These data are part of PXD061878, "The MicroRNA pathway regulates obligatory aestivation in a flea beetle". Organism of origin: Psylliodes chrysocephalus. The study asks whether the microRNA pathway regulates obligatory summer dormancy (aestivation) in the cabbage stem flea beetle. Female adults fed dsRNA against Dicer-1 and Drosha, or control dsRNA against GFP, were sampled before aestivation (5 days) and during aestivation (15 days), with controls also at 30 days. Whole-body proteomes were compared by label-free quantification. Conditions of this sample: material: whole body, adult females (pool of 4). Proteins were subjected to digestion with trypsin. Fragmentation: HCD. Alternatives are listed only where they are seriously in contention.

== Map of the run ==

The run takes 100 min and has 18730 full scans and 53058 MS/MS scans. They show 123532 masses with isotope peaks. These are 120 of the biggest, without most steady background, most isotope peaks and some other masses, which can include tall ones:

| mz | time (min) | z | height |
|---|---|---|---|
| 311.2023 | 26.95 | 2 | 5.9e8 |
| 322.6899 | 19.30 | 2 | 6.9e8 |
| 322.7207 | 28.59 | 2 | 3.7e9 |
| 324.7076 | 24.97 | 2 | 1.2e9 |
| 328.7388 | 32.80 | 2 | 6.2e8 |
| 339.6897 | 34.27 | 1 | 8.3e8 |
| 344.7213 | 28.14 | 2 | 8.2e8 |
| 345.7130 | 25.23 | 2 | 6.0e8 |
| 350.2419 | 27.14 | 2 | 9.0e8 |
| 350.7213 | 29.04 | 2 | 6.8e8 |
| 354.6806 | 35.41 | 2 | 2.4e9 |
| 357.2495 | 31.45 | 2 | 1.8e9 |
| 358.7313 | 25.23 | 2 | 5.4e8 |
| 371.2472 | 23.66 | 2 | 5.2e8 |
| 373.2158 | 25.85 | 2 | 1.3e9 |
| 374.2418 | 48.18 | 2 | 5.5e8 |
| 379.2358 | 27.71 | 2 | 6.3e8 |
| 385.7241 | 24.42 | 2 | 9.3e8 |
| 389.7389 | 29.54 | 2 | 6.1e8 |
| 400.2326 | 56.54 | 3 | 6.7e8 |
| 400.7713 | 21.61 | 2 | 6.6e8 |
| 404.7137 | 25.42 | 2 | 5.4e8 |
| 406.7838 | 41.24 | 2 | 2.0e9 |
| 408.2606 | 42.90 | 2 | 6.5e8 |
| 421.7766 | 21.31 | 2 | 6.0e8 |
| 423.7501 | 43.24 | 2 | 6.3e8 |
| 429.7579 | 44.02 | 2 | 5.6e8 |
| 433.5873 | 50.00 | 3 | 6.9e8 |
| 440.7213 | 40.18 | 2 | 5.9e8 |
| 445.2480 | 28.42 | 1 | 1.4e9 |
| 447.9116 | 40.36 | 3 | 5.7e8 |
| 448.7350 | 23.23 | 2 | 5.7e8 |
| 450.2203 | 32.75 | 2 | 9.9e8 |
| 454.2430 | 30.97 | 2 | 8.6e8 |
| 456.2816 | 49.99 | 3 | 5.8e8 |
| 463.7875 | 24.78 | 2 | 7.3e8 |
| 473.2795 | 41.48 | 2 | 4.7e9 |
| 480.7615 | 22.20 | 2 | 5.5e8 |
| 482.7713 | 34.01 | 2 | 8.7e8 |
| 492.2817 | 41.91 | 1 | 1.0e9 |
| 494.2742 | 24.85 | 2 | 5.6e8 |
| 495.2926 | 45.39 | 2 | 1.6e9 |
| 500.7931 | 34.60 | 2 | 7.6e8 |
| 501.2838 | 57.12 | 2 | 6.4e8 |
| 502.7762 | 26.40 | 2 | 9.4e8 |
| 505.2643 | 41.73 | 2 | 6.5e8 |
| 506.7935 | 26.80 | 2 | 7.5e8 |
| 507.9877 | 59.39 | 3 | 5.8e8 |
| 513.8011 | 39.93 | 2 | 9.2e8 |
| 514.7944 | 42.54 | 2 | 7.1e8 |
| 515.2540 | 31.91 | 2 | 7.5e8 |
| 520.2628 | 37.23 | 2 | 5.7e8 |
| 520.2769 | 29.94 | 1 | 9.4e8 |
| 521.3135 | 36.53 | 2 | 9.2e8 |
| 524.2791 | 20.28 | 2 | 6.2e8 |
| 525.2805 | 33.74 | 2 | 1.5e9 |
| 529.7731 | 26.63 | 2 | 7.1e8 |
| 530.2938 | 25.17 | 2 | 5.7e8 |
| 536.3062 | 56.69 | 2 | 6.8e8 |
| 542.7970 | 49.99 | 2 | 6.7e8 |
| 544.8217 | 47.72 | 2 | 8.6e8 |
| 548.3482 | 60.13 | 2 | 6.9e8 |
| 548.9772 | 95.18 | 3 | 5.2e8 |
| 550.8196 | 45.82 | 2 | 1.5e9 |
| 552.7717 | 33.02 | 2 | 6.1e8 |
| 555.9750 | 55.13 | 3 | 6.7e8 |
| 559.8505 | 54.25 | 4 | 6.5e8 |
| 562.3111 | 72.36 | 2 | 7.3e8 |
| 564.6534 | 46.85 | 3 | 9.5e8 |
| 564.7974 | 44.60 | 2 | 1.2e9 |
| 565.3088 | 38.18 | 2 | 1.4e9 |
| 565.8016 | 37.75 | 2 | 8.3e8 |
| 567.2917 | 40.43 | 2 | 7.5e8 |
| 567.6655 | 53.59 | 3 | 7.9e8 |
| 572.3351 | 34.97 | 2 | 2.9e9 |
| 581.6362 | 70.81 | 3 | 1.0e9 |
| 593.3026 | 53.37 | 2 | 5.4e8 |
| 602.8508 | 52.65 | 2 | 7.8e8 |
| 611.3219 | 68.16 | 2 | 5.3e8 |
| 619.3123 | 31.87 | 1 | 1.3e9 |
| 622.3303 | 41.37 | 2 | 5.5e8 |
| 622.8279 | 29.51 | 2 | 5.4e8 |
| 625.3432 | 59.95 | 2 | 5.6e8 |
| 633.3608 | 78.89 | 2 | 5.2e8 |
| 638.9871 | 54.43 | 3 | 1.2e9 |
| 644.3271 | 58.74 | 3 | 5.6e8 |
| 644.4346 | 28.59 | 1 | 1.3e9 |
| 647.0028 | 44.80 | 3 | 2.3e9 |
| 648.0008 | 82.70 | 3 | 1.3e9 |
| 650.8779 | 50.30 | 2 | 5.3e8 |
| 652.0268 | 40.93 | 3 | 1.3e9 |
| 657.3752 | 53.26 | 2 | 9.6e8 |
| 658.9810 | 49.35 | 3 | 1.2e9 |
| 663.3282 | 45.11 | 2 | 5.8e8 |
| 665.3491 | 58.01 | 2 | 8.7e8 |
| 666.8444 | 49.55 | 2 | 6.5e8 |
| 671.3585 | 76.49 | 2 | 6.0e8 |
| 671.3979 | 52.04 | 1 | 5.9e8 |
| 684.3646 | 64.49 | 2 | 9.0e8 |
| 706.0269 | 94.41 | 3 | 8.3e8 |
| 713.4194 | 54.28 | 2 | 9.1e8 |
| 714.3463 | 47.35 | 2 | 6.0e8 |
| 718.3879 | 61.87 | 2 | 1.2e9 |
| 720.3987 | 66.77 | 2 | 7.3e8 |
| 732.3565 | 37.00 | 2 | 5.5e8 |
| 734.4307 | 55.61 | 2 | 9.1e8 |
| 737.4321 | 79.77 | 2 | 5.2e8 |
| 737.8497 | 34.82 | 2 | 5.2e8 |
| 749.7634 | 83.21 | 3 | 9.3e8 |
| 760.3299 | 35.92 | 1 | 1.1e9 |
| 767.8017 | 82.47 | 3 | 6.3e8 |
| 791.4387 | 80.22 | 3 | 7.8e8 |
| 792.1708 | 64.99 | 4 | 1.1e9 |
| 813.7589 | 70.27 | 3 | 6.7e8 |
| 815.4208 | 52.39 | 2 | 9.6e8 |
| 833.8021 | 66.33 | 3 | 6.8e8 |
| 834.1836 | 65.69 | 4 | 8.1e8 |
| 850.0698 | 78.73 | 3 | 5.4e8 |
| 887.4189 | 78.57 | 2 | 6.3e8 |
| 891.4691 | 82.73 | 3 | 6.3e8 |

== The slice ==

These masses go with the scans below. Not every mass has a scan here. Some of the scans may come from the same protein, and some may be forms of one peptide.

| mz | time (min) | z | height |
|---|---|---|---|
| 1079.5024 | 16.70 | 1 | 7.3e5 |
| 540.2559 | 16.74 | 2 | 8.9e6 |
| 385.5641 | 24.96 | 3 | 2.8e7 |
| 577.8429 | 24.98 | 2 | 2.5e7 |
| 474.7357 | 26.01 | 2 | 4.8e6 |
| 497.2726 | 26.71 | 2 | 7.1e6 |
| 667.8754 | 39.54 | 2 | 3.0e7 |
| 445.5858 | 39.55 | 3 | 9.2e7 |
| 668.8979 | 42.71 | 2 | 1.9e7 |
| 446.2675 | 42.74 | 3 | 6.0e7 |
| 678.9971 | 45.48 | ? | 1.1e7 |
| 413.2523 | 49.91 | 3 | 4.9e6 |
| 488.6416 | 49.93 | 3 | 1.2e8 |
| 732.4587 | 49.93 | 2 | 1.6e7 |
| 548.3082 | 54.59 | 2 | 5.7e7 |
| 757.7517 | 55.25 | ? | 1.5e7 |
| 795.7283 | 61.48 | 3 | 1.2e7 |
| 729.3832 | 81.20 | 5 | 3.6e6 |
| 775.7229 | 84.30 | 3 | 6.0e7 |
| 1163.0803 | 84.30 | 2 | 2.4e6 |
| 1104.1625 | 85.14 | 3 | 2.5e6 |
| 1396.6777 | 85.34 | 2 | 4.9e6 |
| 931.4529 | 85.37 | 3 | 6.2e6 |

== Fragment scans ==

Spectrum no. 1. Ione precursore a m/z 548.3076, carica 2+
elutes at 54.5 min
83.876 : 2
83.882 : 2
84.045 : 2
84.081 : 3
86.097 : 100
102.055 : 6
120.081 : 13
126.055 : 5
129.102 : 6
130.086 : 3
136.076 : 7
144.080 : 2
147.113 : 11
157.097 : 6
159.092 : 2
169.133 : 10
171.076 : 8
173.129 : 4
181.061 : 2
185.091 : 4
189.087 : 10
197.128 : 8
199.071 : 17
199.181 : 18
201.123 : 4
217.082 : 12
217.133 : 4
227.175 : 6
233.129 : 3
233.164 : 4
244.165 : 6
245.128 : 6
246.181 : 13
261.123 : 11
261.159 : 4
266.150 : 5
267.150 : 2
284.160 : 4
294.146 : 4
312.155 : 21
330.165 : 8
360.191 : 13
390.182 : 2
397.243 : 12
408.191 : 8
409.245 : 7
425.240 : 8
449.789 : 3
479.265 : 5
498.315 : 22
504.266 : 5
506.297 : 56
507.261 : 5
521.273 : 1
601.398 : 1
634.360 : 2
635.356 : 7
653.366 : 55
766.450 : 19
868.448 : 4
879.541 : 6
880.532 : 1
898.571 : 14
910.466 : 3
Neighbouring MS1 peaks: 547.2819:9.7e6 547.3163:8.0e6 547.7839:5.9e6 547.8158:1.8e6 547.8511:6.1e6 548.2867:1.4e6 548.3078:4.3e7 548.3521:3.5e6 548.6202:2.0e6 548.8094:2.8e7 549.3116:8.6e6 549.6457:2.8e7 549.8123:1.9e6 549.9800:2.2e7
Best candidate: ESLIFPYVK
Confidence: 0.99
Explained peaks: {"immonium E-18": 84.05, "immonium K-17": 84.08, "immonium L/I": 86.10, "a1": 102.06, "immonium F": 120.08, "y1-18": 129.10, "y1-17": 130.09, "immonium Y": 136.08, "y1": 147.11, "internal SL-28": 173.13, "a2": 189.09, "b2-18": 199.07, "internal LI-28": 199.18, "internal SL": 201.12, "b2": 217.08, "internal FP-28": 217.13, "internal LI": 227.18, "internal PY-28": 233.13, "internal IF-28": 233.16, "internal FP": 245.13, "y2": 246.18, "internal PY": 261.12, "internal IF": 261.16, "b3-18": 312.16, "b3": 330.17, "internal PYV": 360.19, "internal FPY": 408.19, "y3": 409.25, "b4-18": 425.24, "y4": 506.30, "internal FPYV": 507.26, "internal IFPY": 521.27, "y5": 653.37, "y6": 766.45, "y7": 879.54}

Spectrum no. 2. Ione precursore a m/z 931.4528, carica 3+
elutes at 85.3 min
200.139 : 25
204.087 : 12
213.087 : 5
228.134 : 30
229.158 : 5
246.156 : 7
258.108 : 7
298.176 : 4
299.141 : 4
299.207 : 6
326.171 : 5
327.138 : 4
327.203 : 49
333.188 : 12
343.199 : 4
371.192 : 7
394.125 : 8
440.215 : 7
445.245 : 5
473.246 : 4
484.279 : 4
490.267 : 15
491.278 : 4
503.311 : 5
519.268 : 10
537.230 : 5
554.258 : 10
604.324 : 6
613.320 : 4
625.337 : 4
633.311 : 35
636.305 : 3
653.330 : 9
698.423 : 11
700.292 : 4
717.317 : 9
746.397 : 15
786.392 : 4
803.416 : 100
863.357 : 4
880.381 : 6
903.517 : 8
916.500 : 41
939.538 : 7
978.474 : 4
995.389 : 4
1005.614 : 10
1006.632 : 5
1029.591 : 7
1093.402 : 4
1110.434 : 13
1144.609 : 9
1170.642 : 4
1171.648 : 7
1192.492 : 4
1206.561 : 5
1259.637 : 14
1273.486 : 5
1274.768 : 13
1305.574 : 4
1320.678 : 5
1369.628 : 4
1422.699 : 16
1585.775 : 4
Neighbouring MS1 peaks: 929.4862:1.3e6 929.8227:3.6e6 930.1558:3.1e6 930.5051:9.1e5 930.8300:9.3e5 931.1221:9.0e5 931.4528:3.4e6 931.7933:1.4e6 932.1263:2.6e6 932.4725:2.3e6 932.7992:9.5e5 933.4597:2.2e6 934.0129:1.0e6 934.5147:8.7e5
Best candidate: NLVYYPDINNYYDDLLGINWSAR isolated at M+1
Confidence: 0.99
Explained peaks: {"a2": 200.14, "internal PD": 213.09, "b2": 228.13, "y2": 246.16, "a3": 299.21, "internal PDI": 326.17, "b3": 327.20, "y3": 333.19, "internal YDD": 394.13, "internal PDIN": 440.22, "b4": 490.27, "y4": 519.27, "internal PDINN": 554.26, "a5": 625.34, "y5": 633.31, "b5-17": 636.31, "b5": 653.33, "internal PDINNY": 717.32, "y6": 746.40, "y7-17": 786.39, "y7": 803.42, "y8": 916.50, "y9": 1029.59, "y10": 1144.61, "y11": 1259.64, "y12": 1422.70, "y13": 1585.78}

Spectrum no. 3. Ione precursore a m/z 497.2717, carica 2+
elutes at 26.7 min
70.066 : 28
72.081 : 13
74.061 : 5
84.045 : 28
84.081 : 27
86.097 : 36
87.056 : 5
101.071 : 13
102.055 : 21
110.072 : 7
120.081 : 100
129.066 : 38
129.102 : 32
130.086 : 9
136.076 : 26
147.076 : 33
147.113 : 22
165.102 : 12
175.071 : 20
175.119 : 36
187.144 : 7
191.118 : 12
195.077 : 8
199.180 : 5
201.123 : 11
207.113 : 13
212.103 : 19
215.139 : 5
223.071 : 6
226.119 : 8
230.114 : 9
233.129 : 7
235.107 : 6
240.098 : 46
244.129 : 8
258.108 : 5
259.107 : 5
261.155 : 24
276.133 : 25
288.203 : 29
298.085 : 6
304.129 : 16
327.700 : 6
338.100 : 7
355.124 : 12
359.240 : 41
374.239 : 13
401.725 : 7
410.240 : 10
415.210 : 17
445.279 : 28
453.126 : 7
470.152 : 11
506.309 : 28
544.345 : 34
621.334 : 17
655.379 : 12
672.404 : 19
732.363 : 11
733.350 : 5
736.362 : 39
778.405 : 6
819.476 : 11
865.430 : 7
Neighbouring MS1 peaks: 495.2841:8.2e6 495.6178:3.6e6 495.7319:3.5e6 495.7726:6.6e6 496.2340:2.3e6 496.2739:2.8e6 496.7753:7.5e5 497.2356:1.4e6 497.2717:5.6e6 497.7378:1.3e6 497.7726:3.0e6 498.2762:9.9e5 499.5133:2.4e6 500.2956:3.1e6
Best candidate: SSFQVALNK
Confidence: 0.99
Explained peaks: {"immonium V": 72.08, "immonium Q-17": 84.05, "immonium K-17": 84.08, "immonium L/I": 86.10, "immonium N": 87.06, "immonium Q": 101.07, "immonium F": 120.08, "y1-18": 129.10, "y1-17": 130.09, "a2": 147.08, "y1": 147.11, "b2": 175.07, "y2-17": 244.13, "y2": 261.16, "b3-18": 304.13, "y3": 374.24, "y7-17(2+)": 401.73, "y7(2+)": 410.24, "y4": 445.28, "y5": 544.35, "y6-17": 655.38, "y6": 672.40, "y7": 819.48}

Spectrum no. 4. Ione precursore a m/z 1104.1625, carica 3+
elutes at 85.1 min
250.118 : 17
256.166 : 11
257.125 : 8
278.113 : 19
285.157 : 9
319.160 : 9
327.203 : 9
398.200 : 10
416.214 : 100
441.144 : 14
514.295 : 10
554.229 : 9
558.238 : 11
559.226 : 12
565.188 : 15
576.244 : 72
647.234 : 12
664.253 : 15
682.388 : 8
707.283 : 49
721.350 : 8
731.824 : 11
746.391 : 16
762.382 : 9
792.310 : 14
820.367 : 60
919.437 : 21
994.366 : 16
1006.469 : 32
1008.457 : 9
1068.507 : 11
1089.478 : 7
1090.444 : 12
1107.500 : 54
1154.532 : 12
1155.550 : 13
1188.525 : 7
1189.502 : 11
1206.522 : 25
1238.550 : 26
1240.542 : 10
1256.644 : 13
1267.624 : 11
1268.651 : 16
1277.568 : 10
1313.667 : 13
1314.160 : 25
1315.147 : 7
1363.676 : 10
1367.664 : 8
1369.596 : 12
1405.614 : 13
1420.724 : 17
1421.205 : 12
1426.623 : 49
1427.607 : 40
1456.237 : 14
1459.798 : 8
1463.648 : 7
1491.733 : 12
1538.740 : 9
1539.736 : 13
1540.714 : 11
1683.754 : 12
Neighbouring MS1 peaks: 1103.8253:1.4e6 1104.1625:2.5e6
Best candidate: NYDGDVQSDIVAQGYGSLGMMTSVLMC(cam)PDGK isolated at M+2
Confidence: 0.99
Explained peaks: {"a2": 250.12, "internal AQG": 257.13, "b2": 278.11, "y3": 319.16, "y4-18": 398.20, "y4": 416.21, "y5-18": 558.24, "b5": 565.19, "y5": 576.24, "b6-17": 647.23, "b6": 664.25, "y6": 707.28, "b7": 792.31, "y7": 820.37, "y8": 919.44, "b9": 994.37, "y9": 1006.47, "b10-17": 1090.44, "y10": 1107.50, "b11-18": 1188.53, "b11-17": 1189.50, "b11": 1206.52, "y11": 1238.55, "b12": 1277.57, "y12": 1369.60, "b13": 1405.61, "y13": 1426.62, "y16": 1683.75}

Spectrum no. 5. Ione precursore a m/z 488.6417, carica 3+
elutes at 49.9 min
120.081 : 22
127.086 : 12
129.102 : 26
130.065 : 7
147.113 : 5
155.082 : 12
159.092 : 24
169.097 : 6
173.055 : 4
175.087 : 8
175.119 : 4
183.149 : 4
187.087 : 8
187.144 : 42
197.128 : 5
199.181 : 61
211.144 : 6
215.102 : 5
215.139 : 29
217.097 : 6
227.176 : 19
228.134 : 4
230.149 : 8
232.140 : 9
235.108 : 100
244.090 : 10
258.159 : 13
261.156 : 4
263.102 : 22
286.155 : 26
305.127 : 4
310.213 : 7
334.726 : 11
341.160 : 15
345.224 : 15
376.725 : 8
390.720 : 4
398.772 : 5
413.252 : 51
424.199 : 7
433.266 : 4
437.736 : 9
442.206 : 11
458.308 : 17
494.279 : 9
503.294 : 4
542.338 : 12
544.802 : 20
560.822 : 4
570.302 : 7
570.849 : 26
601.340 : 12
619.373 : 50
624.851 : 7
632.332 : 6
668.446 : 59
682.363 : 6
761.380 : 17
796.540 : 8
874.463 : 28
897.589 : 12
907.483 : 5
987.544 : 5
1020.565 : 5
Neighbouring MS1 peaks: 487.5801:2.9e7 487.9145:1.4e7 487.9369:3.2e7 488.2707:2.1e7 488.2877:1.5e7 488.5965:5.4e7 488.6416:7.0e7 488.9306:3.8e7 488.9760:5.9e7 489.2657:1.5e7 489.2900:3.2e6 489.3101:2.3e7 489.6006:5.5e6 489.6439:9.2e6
Best candidate: LIPGWTKPIIIGR
Confidence: 0.99
Explained peaks: {"immonium W": 159.09, "y1": 175.12, "a2": 199.18, "b2": 227.18, "y2": 232.14, "y6(2+)": 334.73, "internal PGW": 341.16, "y3": 345.22, "y7(2+)": 398.77, "y11(3+)": 413.25, "internal PGWT": 442.21, "y4": 458.31, "y9(2+)": 542.34, "internal PGWTK": 570.30, "y10(2+)": 570.85, "y11(2+)": 619.37, "y6": 668.45, "y7": 796.54, "y8": 897.59}

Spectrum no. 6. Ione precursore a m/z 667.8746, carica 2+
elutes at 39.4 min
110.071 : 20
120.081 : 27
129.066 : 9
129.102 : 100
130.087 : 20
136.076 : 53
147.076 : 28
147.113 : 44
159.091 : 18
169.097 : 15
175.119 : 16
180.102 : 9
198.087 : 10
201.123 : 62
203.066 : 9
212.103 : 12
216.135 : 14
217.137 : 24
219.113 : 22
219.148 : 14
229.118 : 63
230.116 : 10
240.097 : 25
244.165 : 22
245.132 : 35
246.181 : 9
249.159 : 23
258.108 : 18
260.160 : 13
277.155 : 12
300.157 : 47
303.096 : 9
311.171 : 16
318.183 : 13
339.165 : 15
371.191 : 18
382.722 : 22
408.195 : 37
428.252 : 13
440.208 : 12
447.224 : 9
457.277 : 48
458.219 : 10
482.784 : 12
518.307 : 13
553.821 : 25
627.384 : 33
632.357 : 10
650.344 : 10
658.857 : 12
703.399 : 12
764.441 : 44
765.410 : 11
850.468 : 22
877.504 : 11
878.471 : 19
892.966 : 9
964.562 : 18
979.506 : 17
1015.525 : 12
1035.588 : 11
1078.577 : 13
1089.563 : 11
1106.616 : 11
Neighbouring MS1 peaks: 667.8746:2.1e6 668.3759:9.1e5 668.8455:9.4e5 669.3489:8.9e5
Best candidate: DLAASIHGLPNVK
Confidence: 0.99
Explained peaks: {"immonium H": 110.07, "y1-18": 129.10, "y1-17": 130.09, "y1": 147.11, "a2": 201.12, "internal PN": 212.10, "b2": 229.12, "internal AAS": 230.12, "y2": 246.18, "b3": 300.16, "internal PNV": 311.17, "b4": 371.19, "y7(2+)": 382.72, "b5-18": 440.21, "y4": 457.28, "b5": 458.22, "y9(2+)": 482.78, "y10(2+)": 518.31, "y11(2+)": 553.82, "y6": 627.38, "precursor-18(2+)": 658.86, "y7": 764.44, "b9": 878.47, "y9": 964.56, "y10": 1035.59, "b11": 1089.56, "y11": 1106.62}

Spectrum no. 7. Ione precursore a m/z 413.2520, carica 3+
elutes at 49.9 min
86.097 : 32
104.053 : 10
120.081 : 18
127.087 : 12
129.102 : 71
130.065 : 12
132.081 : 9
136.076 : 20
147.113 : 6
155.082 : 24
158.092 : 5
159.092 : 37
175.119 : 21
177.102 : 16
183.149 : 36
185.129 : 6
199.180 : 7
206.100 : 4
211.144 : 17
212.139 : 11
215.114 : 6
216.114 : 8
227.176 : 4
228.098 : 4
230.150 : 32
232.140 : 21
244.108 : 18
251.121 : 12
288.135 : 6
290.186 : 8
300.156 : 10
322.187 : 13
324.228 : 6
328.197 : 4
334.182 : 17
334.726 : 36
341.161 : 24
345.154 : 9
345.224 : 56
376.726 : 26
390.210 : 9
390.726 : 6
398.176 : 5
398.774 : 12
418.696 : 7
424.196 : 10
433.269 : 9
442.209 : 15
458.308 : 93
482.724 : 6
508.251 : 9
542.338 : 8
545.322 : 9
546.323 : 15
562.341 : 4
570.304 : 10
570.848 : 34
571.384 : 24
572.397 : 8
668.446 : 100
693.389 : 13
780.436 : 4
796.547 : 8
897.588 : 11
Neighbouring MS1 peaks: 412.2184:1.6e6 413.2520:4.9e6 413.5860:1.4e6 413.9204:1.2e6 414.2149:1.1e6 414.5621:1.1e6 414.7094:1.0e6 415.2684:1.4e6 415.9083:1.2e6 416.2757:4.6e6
Compared with scan 5, the neutral mass is about 226.17 Da lighter. The two peak together, so the shorter may have broken off the longer in the ion source. The peaks in common include that scan's y4, y6, y6(2+), y7, y7(2+), y8, y9(2+) and y10(2+).
Best candidate: PGWTKPIIIGR
Confidence: 0.99
Explained peaks: {"immonium L/I": 86.10, "a2": 127.09, "b2": 155.08, "y1-17": 158.09, "immonium W": 159.09, "y1": 175.12, "internal PI-28": 183.15, "internal II-28": 199.18, "internal PI": 211.14, "internal TK-18": 212.14, "y2-17": 215.11, "internal GW-28": 216.11, "internal II": 227.18, "internal TK": 230.15, "y2": 232.14, "internal GW": 244.11, "internal WT": 288.14, "internal PII": 324.23, "y3-17": 328.20, "b6(2+)": 334.18, "y6(2+)": 334.73, "b3": 341.16, "internal GWT": 345.15, "y3": 345.22, "b7(2+)": 390.73, "y7(2+)": 398.77, "b4-18": 424.20, "b4": 442.21, "y4": 458.31, "y9(2+)": 542.34, "b5": 570.30, "y10(2+)": 570.85, "y6": 668.45, "b7": 780.44, "y7": 796.55, "y8": 897.59}

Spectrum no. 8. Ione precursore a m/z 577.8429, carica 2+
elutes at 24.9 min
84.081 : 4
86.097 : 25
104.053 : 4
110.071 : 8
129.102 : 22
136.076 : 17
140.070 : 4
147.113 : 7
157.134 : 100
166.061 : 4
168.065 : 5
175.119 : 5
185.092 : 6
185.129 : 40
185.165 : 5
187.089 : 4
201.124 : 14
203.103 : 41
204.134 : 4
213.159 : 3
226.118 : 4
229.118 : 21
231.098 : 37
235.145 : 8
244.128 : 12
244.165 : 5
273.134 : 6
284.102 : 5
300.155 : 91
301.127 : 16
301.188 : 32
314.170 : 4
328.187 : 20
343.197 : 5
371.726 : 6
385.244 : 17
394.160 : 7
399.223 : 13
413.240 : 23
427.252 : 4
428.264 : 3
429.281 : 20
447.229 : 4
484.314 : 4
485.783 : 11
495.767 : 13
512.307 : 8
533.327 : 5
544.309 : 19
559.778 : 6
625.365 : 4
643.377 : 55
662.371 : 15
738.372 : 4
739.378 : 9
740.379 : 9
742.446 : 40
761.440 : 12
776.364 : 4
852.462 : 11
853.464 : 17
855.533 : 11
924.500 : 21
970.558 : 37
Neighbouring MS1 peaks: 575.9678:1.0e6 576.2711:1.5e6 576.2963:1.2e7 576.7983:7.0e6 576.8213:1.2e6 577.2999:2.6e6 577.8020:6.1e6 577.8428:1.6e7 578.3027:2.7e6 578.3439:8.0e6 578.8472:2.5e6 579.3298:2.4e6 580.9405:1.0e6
Best candidate: AIDLVVDKPGK
Confidence: 0.99
Explained peaks: {"immonium K-17": 84.08, "immonium L/I": 86.10, "y1-18": 129.10, "y1": 147.11, "a2": 157.13, "b2": 185.13, "internal LV-28": 185.17, "internal ID-28": 201.12, "y2": 204.13, "internal LV": 213.16, "internal ID": 229.12, "internal DK": 244.13, "b3": 300.16, "y3": 301.19, "internal VVD": 314.17, "internal DLV": 328.19, "internal VDK": 343.20, "y7(2+)": 371.73, "a4": 385.24, "b4": 413.24, "internal DLVV": 427.25, "y8(2+)": 428.26, "y4": 429.28, "a5": 484.31, "y9(2+)": 485.78, "b5": 512.31, "y5": 544.31, "y6-18": 625.37, "y6": 643.38, "y7": 742.45, "y8": 855.53, "y9": 970.56}

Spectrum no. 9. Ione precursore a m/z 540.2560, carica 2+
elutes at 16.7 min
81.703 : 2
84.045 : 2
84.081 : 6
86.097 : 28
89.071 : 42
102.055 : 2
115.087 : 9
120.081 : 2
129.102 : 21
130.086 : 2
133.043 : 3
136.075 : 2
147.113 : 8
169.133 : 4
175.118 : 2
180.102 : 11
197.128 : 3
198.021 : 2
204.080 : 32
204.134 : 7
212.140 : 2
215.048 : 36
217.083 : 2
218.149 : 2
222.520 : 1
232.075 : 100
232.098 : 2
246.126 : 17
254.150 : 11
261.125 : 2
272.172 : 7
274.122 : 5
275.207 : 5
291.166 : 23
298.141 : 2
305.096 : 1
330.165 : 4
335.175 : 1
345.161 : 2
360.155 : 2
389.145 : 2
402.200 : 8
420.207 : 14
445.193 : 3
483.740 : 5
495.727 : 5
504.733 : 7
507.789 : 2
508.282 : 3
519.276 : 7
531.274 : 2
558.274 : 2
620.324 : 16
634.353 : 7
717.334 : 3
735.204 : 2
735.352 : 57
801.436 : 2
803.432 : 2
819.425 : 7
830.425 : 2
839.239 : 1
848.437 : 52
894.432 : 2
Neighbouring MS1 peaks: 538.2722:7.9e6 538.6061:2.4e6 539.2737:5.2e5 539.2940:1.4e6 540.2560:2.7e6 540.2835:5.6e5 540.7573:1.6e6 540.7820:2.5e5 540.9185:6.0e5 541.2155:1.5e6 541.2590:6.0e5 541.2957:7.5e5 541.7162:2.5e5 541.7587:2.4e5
Best candidate: AC(cam)IDTVESGK
Confidence: 0.99
Explained peaks: {"immonium E-18": 84.05, "immonium K-17": 84.08, "immonium L/I": 86.10, "immonium E": 102.06, "y1-18": 129.10, "y1-17": 130.09, "immonium C(cam)": 133.04, "y1": 147.11, "a2": 204.08, "y2": 204.13, "internal DT": 217.08, "b2": 232.08, "internal C(cam)I-28": 246.13, "internal C(cam)I": 274.12, "y3": 291.17, "internal IDT": 330.17, "b3": 345.16, "internal C(cam)ID": 389.15, "y4-18": 402.20, "y4": 420.21, "internal DTVE": 445.19, "y9-18(2+)": 495.73, "y9(2+)": 504.73, "y5": 519.28, "y6": 620.32, "y7-18": 717.33, "y7": 735.35, "y8-18": 830.43, "y8": 848.44}

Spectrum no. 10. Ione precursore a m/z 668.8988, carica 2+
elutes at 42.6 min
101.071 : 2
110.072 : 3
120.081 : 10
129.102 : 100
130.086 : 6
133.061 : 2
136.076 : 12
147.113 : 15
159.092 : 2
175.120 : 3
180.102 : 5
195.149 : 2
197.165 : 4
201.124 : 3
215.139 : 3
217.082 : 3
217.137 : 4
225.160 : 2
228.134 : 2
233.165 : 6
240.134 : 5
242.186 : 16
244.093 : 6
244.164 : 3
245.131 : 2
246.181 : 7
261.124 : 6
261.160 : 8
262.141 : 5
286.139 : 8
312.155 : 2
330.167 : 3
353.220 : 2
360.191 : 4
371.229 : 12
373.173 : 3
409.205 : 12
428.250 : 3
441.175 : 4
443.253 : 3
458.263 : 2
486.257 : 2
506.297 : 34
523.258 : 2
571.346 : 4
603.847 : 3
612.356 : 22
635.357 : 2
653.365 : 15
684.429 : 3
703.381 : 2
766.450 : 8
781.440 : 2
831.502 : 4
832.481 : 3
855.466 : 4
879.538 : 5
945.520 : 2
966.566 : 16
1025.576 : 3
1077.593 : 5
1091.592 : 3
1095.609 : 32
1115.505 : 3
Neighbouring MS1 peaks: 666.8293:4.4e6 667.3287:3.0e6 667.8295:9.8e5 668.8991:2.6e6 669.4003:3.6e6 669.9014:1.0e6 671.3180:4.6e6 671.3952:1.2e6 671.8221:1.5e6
Relative to scan 1, this peptide measures about 241.18 Da heavier. Recurring here: that scan's y1, y2, y4, y5, y6 and y7. Moved by the same mass: that scan's b2 to 458.26 (b4 here), b3 to 571.35 (b5 here).
Best candidate: IKESLIFPYVK
Confidence: 0.99
Explained peaks: {"immonium F": 120.08, "y1-18": 129.10, "y1-17": 130.09, "immonium Y": 136.08, "y1": 147.11, "internal SL": 201.12, "internal ES": 217.08, "b2-17": 225.16, "internal IF-28": 233.17, "b2": 242.19, "y2": 246.18, "internal PY": 261.12, "internal IF": 261.16, "internal ESL-18": 312.16, "internal ESL": 330.17, "b3-18": 353.22, "internal PYV": 360.19, "b3": 371.23, "internal ESLI": 443.25, "b4": 458.26, "y4": 506.30, "b5": 571.35, "y10-17(2+)": 603.85, "y10(2+)": 612.36, "y5": 653.37, "b6": 684.43, "y6": 766.45, "b7": 831.50, "y7": 879.54, "y8": 966.57, "y9-18": 1077.59, "y9": 1095.61}

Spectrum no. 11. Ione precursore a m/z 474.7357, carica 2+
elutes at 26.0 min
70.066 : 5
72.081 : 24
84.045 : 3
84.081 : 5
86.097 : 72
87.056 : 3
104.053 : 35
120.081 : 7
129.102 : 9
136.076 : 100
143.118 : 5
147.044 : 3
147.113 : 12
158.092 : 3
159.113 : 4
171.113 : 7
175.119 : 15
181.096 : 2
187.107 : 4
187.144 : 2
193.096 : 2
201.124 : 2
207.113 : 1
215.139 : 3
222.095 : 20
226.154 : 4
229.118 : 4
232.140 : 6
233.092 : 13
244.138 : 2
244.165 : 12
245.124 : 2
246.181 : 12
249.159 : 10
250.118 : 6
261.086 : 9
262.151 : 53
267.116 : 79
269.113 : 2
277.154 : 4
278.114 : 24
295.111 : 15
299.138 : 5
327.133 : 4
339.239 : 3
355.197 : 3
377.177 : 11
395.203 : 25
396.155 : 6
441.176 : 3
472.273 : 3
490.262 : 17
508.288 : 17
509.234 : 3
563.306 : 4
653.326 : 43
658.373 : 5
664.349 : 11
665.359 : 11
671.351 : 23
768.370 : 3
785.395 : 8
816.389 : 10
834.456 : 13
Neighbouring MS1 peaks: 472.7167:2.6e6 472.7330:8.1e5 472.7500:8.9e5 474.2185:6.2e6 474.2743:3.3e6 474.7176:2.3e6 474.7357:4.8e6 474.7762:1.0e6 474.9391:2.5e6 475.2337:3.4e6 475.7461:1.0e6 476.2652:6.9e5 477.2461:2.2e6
Best candidate: YNYLYGR
Confidence: 0.90
Explained peaks: {"immonium L/I": 86.10, "immonium N": 87.06, "immonium Y": 136.08, "y1-17": 158.09, "y1": 175.12, "y2": 232.14, "a2": 250.12, "b2-17": 261.09, "b2": 278.11, "y3": 395.20, "b3": 441.18, "y4": 508.29, "y5": 671.35, "y6-17": 768.37, "y6": 785.40}

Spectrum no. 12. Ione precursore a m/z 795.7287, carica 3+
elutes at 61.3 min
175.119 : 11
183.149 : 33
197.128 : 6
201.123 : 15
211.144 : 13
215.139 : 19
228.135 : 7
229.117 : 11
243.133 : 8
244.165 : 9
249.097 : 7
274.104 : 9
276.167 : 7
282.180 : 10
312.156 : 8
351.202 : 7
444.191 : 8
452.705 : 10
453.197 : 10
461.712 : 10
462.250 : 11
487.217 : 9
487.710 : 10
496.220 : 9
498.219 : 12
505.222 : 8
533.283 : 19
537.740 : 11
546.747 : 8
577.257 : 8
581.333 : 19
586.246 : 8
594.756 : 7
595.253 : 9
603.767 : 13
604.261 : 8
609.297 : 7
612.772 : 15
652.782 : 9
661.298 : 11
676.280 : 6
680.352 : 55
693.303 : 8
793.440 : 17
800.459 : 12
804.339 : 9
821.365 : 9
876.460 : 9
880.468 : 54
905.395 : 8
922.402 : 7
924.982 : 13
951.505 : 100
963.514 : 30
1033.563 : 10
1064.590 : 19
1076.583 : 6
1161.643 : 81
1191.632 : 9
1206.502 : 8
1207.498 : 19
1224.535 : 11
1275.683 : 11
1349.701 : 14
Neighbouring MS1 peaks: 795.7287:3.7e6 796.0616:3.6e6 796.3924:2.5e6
Best candidate: QHQQGNQTSTNPIASIFAWTR
Confidence: 0.99
Explained peaks: {"y1": 175.12, "internal PI-28": 183.15, "internal SI": 201.12, "internal PI": 211.14, "b2-17": 249.10, "y2": 276.17, "internal PIA": 282.18, "b8-18(2+)": 452.71, "b8-17(2+)": 453.20, "b8(2+)": 461.71, "y3": 462.25, "b9-18(2+)": 496.22, "b9(2+)": 505.22, "y4": 533.28, "b10-18(2+)": 546.75, "b11-18(2+)": 603.77, "b11-17(2+)": 604.26, "b11(2+)": 612.77, "b12-17(2+)": 652.78, "b12(2+)": 661.30, "b6-17": 676.28, "y5": 680.35, "b6": 693.30, "y6": 793.44, "b7-17": 804.34, "b7": 821.37, "y7": 880.47, "b8-17": 905.40, "y8": 951.51, "y9": 1064.59, "y10": 1161.64, "b11": 1224.54, "y11": 1275.68}

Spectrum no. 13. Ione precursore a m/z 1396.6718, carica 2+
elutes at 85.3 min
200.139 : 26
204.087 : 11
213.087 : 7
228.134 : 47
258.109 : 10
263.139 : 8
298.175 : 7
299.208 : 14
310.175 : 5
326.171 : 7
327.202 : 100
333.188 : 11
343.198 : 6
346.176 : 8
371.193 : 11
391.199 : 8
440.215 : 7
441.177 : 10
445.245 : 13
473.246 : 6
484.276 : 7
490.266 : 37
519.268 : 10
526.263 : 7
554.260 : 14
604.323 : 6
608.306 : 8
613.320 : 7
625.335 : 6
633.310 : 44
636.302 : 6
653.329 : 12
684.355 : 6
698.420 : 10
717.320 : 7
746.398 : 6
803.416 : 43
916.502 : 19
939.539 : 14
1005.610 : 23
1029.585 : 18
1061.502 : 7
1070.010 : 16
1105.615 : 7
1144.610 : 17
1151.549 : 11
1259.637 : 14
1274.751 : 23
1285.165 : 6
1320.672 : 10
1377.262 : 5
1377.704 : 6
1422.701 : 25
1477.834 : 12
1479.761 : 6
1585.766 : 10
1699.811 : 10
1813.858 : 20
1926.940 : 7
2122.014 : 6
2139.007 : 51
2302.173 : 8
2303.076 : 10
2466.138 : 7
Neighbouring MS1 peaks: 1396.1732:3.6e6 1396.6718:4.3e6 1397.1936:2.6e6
Best candidate: NLVYYPDINNYYDDLLGINWSAR isolated at M+1
Confidence: 0.99
Explained peaks: {"a2": 200.14, "internal PD": 213.09, "b2": 228.13, "internal VY": 263.14, "a3": 299.21, "b3-17": 310.18, "internal PDI": 326.17, "b3": 327.20, "y3": 333.19, "internal PDIN": 440.22, "internal NYY": 441.18, "b4": 490.27, "y4": 519.27, "internal PDINN": 554.26, "a5": 625.34, "y5": 633.31, "b5-17": 636.30, "b5": 653.33, "internal PDINNY": 717.32, "y6": 746.40, "y7": 803.42, "y8": 916.50, "y9": 1029.59, "y18-17(2+)": 1061.50, "y18(2+)": 1070.01, "y10": 1144.61, "y19(2+)": 1151.55, "y11": 1259.64, "y12": 1422.70, "y13": 1585.77, "y14": 1699.81, "y15": 1813.86, "y16": 1926.94, "y18": 2139.01}

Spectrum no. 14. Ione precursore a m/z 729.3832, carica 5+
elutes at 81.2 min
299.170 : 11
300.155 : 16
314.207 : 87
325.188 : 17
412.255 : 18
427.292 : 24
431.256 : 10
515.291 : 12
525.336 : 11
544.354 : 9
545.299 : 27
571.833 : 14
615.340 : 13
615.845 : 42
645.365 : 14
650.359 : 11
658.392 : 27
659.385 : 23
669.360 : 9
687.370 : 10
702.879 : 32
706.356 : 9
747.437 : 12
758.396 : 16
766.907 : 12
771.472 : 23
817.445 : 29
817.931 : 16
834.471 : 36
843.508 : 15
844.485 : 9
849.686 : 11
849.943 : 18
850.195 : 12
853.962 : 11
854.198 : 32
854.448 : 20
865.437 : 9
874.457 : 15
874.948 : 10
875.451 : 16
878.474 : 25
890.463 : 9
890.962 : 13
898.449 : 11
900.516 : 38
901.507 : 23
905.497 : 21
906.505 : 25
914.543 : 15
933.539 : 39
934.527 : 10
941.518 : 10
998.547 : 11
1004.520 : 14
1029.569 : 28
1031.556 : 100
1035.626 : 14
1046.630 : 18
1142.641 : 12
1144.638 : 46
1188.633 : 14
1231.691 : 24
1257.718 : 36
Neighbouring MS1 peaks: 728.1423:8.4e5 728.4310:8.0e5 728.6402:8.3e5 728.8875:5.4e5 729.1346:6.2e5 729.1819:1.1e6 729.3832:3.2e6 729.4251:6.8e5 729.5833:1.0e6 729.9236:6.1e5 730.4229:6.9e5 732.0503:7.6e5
Best candidate: DLAASIHGLPNVKEGMFLNTQDFLDAIADQLKR isolated at M+2
Confidence: 0.95
Explained peaks: {"b3": 300.16, "internal LPN": 325.19, "y9(2+)": 515.29, "y4": 544.35, "b11(2+)": 545.30, "y10(2+)": 571.83, "y11(2+)": 645.37, "b13-17(2+)": 650.36, "y5": 659.39, "y12(2+)": 702.88, "y13-17(2+)": 758.40, "y13(2+)": 766.91, "y14(2+)": 817.45, "y7": 843.51, "y15-18(2+)": 865.44, "y15(2+)": 874.46, "b9": 878.47, "b17(2+)": 890.96, "y8": 914.54, "b19(2+)": 1004.52, "y9": 1029.57, "y10": 1142.64, "b12": 1188.63}

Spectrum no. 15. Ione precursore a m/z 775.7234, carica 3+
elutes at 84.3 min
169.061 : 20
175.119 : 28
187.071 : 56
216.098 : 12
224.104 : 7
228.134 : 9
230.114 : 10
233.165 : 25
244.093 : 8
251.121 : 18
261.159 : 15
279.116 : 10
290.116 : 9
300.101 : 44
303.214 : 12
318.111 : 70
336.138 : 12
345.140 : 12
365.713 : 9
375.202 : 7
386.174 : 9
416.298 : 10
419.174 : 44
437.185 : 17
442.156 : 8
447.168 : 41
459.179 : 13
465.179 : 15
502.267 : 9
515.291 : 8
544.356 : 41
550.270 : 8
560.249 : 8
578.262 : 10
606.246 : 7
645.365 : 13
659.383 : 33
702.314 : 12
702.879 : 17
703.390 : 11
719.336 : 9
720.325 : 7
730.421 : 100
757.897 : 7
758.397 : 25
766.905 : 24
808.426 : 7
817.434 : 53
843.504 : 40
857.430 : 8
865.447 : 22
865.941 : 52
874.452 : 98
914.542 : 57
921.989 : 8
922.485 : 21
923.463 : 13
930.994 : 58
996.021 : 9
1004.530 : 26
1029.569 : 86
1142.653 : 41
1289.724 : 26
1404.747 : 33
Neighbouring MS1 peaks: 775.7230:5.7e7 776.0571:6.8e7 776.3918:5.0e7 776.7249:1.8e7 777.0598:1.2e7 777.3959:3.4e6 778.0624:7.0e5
Best candidate: EGMFLNTQDFLDAIADQLKR
Confidence: 0.99
Explained peaks: {"b2-18": 169.06, "y1": 175.12, "b2": 187.07, "internal NT": 216.10, "internal LN": 228.13, "internal TQ": 230.11, "internal FL-28": 233.17, "internal QD": 244.09, "internal MF-28": 251.12, "internal FL": 261.16, "internal MF": 279.12, "a3": 290.12, "b3-18": 300.10, "y2": 303.21, "b3": 318.11, "internal GMF": 336.14, "internal TQD": 345.14, "y6(2+)": 365.71, "internal FLN": 375.20, "y3": 416.30, "a4": 437.19, "b4-18": 447.17, "b4": 465.18, "y9(2+)": 515.29, "y4": 544.36, "a5": 550.27, "b5-18": 560.25, "b5": 578.26, "y11(2+)": 645.37, "y5": 659.38, "y12(2+)": 702.88, "y6": 730.42, "y13-18(2+)": 757.90, "y13-17(2+)": 758.40, "y13(2+)": 766.91, "y14-18(2+)": 808.43, "y14(2+)": 817.43, "y7": 843.50, "y15-18(2+)": 865.45, "y15-17(2+)": 865.94, "y15(2+)": 874.45, "y8": 914.54, "y16-18(2+)": 921.99, "y16-17(2+)": 922.49, "y16(2+)": 930.99, "y17-17(2+)": 996.02, "y17(2+)": 1004.53, "y9": 1029.57, "y10": 1142.65, "y11": 1289.72, "y12": 1404.75}

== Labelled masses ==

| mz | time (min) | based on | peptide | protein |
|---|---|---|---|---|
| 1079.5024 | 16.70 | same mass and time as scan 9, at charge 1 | AC(cam)IDTVESGK | Isocitrate dehydrogenase [NADP] (A0A9P0CM69) |
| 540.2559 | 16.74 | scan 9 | AC(cam)IDTVESGK | Isocitrate dehydrogenase [NADP] (A0A9P0CM69) |
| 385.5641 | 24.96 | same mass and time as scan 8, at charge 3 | AIDLVVDKPGK | Isocitrate dehydrogenase [NADP] (A0A9P0CM69) |
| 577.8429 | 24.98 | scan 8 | AIDLVVDKPGK | Isocitrate dehydrogenase [NADP] (A0A9P0CM69) |
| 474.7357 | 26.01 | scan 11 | YNYLYGR | Uncharacterized protein (A0A9P0GF62) |
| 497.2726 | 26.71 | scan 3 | SSFQVALNK | Isocitrate dehydrogenase [NADP] (A0A9P0CM69) |
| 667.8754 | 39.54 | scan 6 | DLAASIHGLPNVK | Isocitrate dehydrogenase [NADP] (A0A9P0CM69) |
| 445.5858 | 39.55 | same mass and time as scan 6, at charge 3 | DLAASIHGLPNVK | Isocitrate dehydrogenase [NADP] (A0A9P0CM69) |
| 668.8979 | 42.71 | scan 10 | IKESLIFPYVK | Isocitrate dehydrogenase [NADP] (A0A9P0CM69) |
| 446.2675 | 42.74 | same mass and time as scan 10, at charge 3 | IKESLIFPYVK | Isocitrate dehydrogenase [NADP] (A0A9P0CM69) |
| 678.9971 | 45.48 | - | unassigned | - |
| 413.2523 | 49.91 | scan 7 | PGWTKPIIIGR | Isocitrate dehydrogenase [NADP] (A0A9P0CM69) |
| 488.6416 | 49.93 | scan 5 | LIPGWTKPIIIGR | Isocitrate dehydrogenase [NADP] (A0A9P0CM69) |
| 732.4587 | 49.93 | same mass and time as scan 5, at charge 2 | LIPGWTKPIIIGR | Isocitrate dehydrogenase [NADP] (A0A9P0CM69) |
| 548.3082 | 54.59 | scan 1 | ESLIFPYVK | Isocitrate dehydrogenase [NADP] (A0A9P0CM69) |
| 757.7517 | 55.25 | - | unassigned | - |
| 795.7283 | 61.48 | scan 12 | QHQQGNQTSTNPIASIFAWTR | Isocitrate dehydrogenase [NADP] (A0A9P0CM69) |
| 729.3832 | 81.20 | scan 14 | DLAASIHGLPNVKEGMFLNTQDFLDAIADQLKR isolated at M+2 | Isocitrate dehydrogenase [NADP] (A0A9P0CM69) |
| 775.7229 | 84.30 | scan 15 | EGMFLNTQDFLDAIADQLKR | Isocitrate dehydrogenase [NADP] (A0A9P0CM69) |
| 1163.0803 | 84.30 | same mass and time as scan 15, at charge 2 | EGMFLNTQDFLDAIADQLKR | Isocitrate dehydrogenase [NADP] (A0A9P0CM69) |
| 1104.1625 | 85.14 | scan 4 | NYDGDVQSDIVAQGYGSLGMMTSVLMC(cam)PDGK isolated at M+2 | Isocitrate dehydrogenase [NADP] (A0A9P0CM69) |
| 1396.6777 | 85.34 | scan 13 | NLVYYPDINNYYDDLLGINWSAR isolated at M+1 | Uncharacterized protein (A0A9P0GF62) |
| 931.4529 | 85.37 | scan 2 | NLVYYPDINNYYDDLLGINWSAR isolated at M+1 | Uncharacterized protein (A0A9P0GF62) |

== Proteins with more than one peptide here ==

- Scans 1, 3, 4, 5, 6, 7, 8, 9, 10, 12, 14 and 15: 12 peptides of Isocitrate dehydrogenase [NADP] (PSYICH_LOCUS5210, A0A9P0CM69). These scans cover residues 60-70, 154-166, 175-185, 227-235, 303-333, 350-370, 394-403 and 407-439 of its 441 residues.
- Scans 2, 11 and 13: 2 peptides of Uncharacterized protein (PSYICH_LOCUS8423, A0A9P0GF62). These scans cover residues 6-35 of its 129 residues.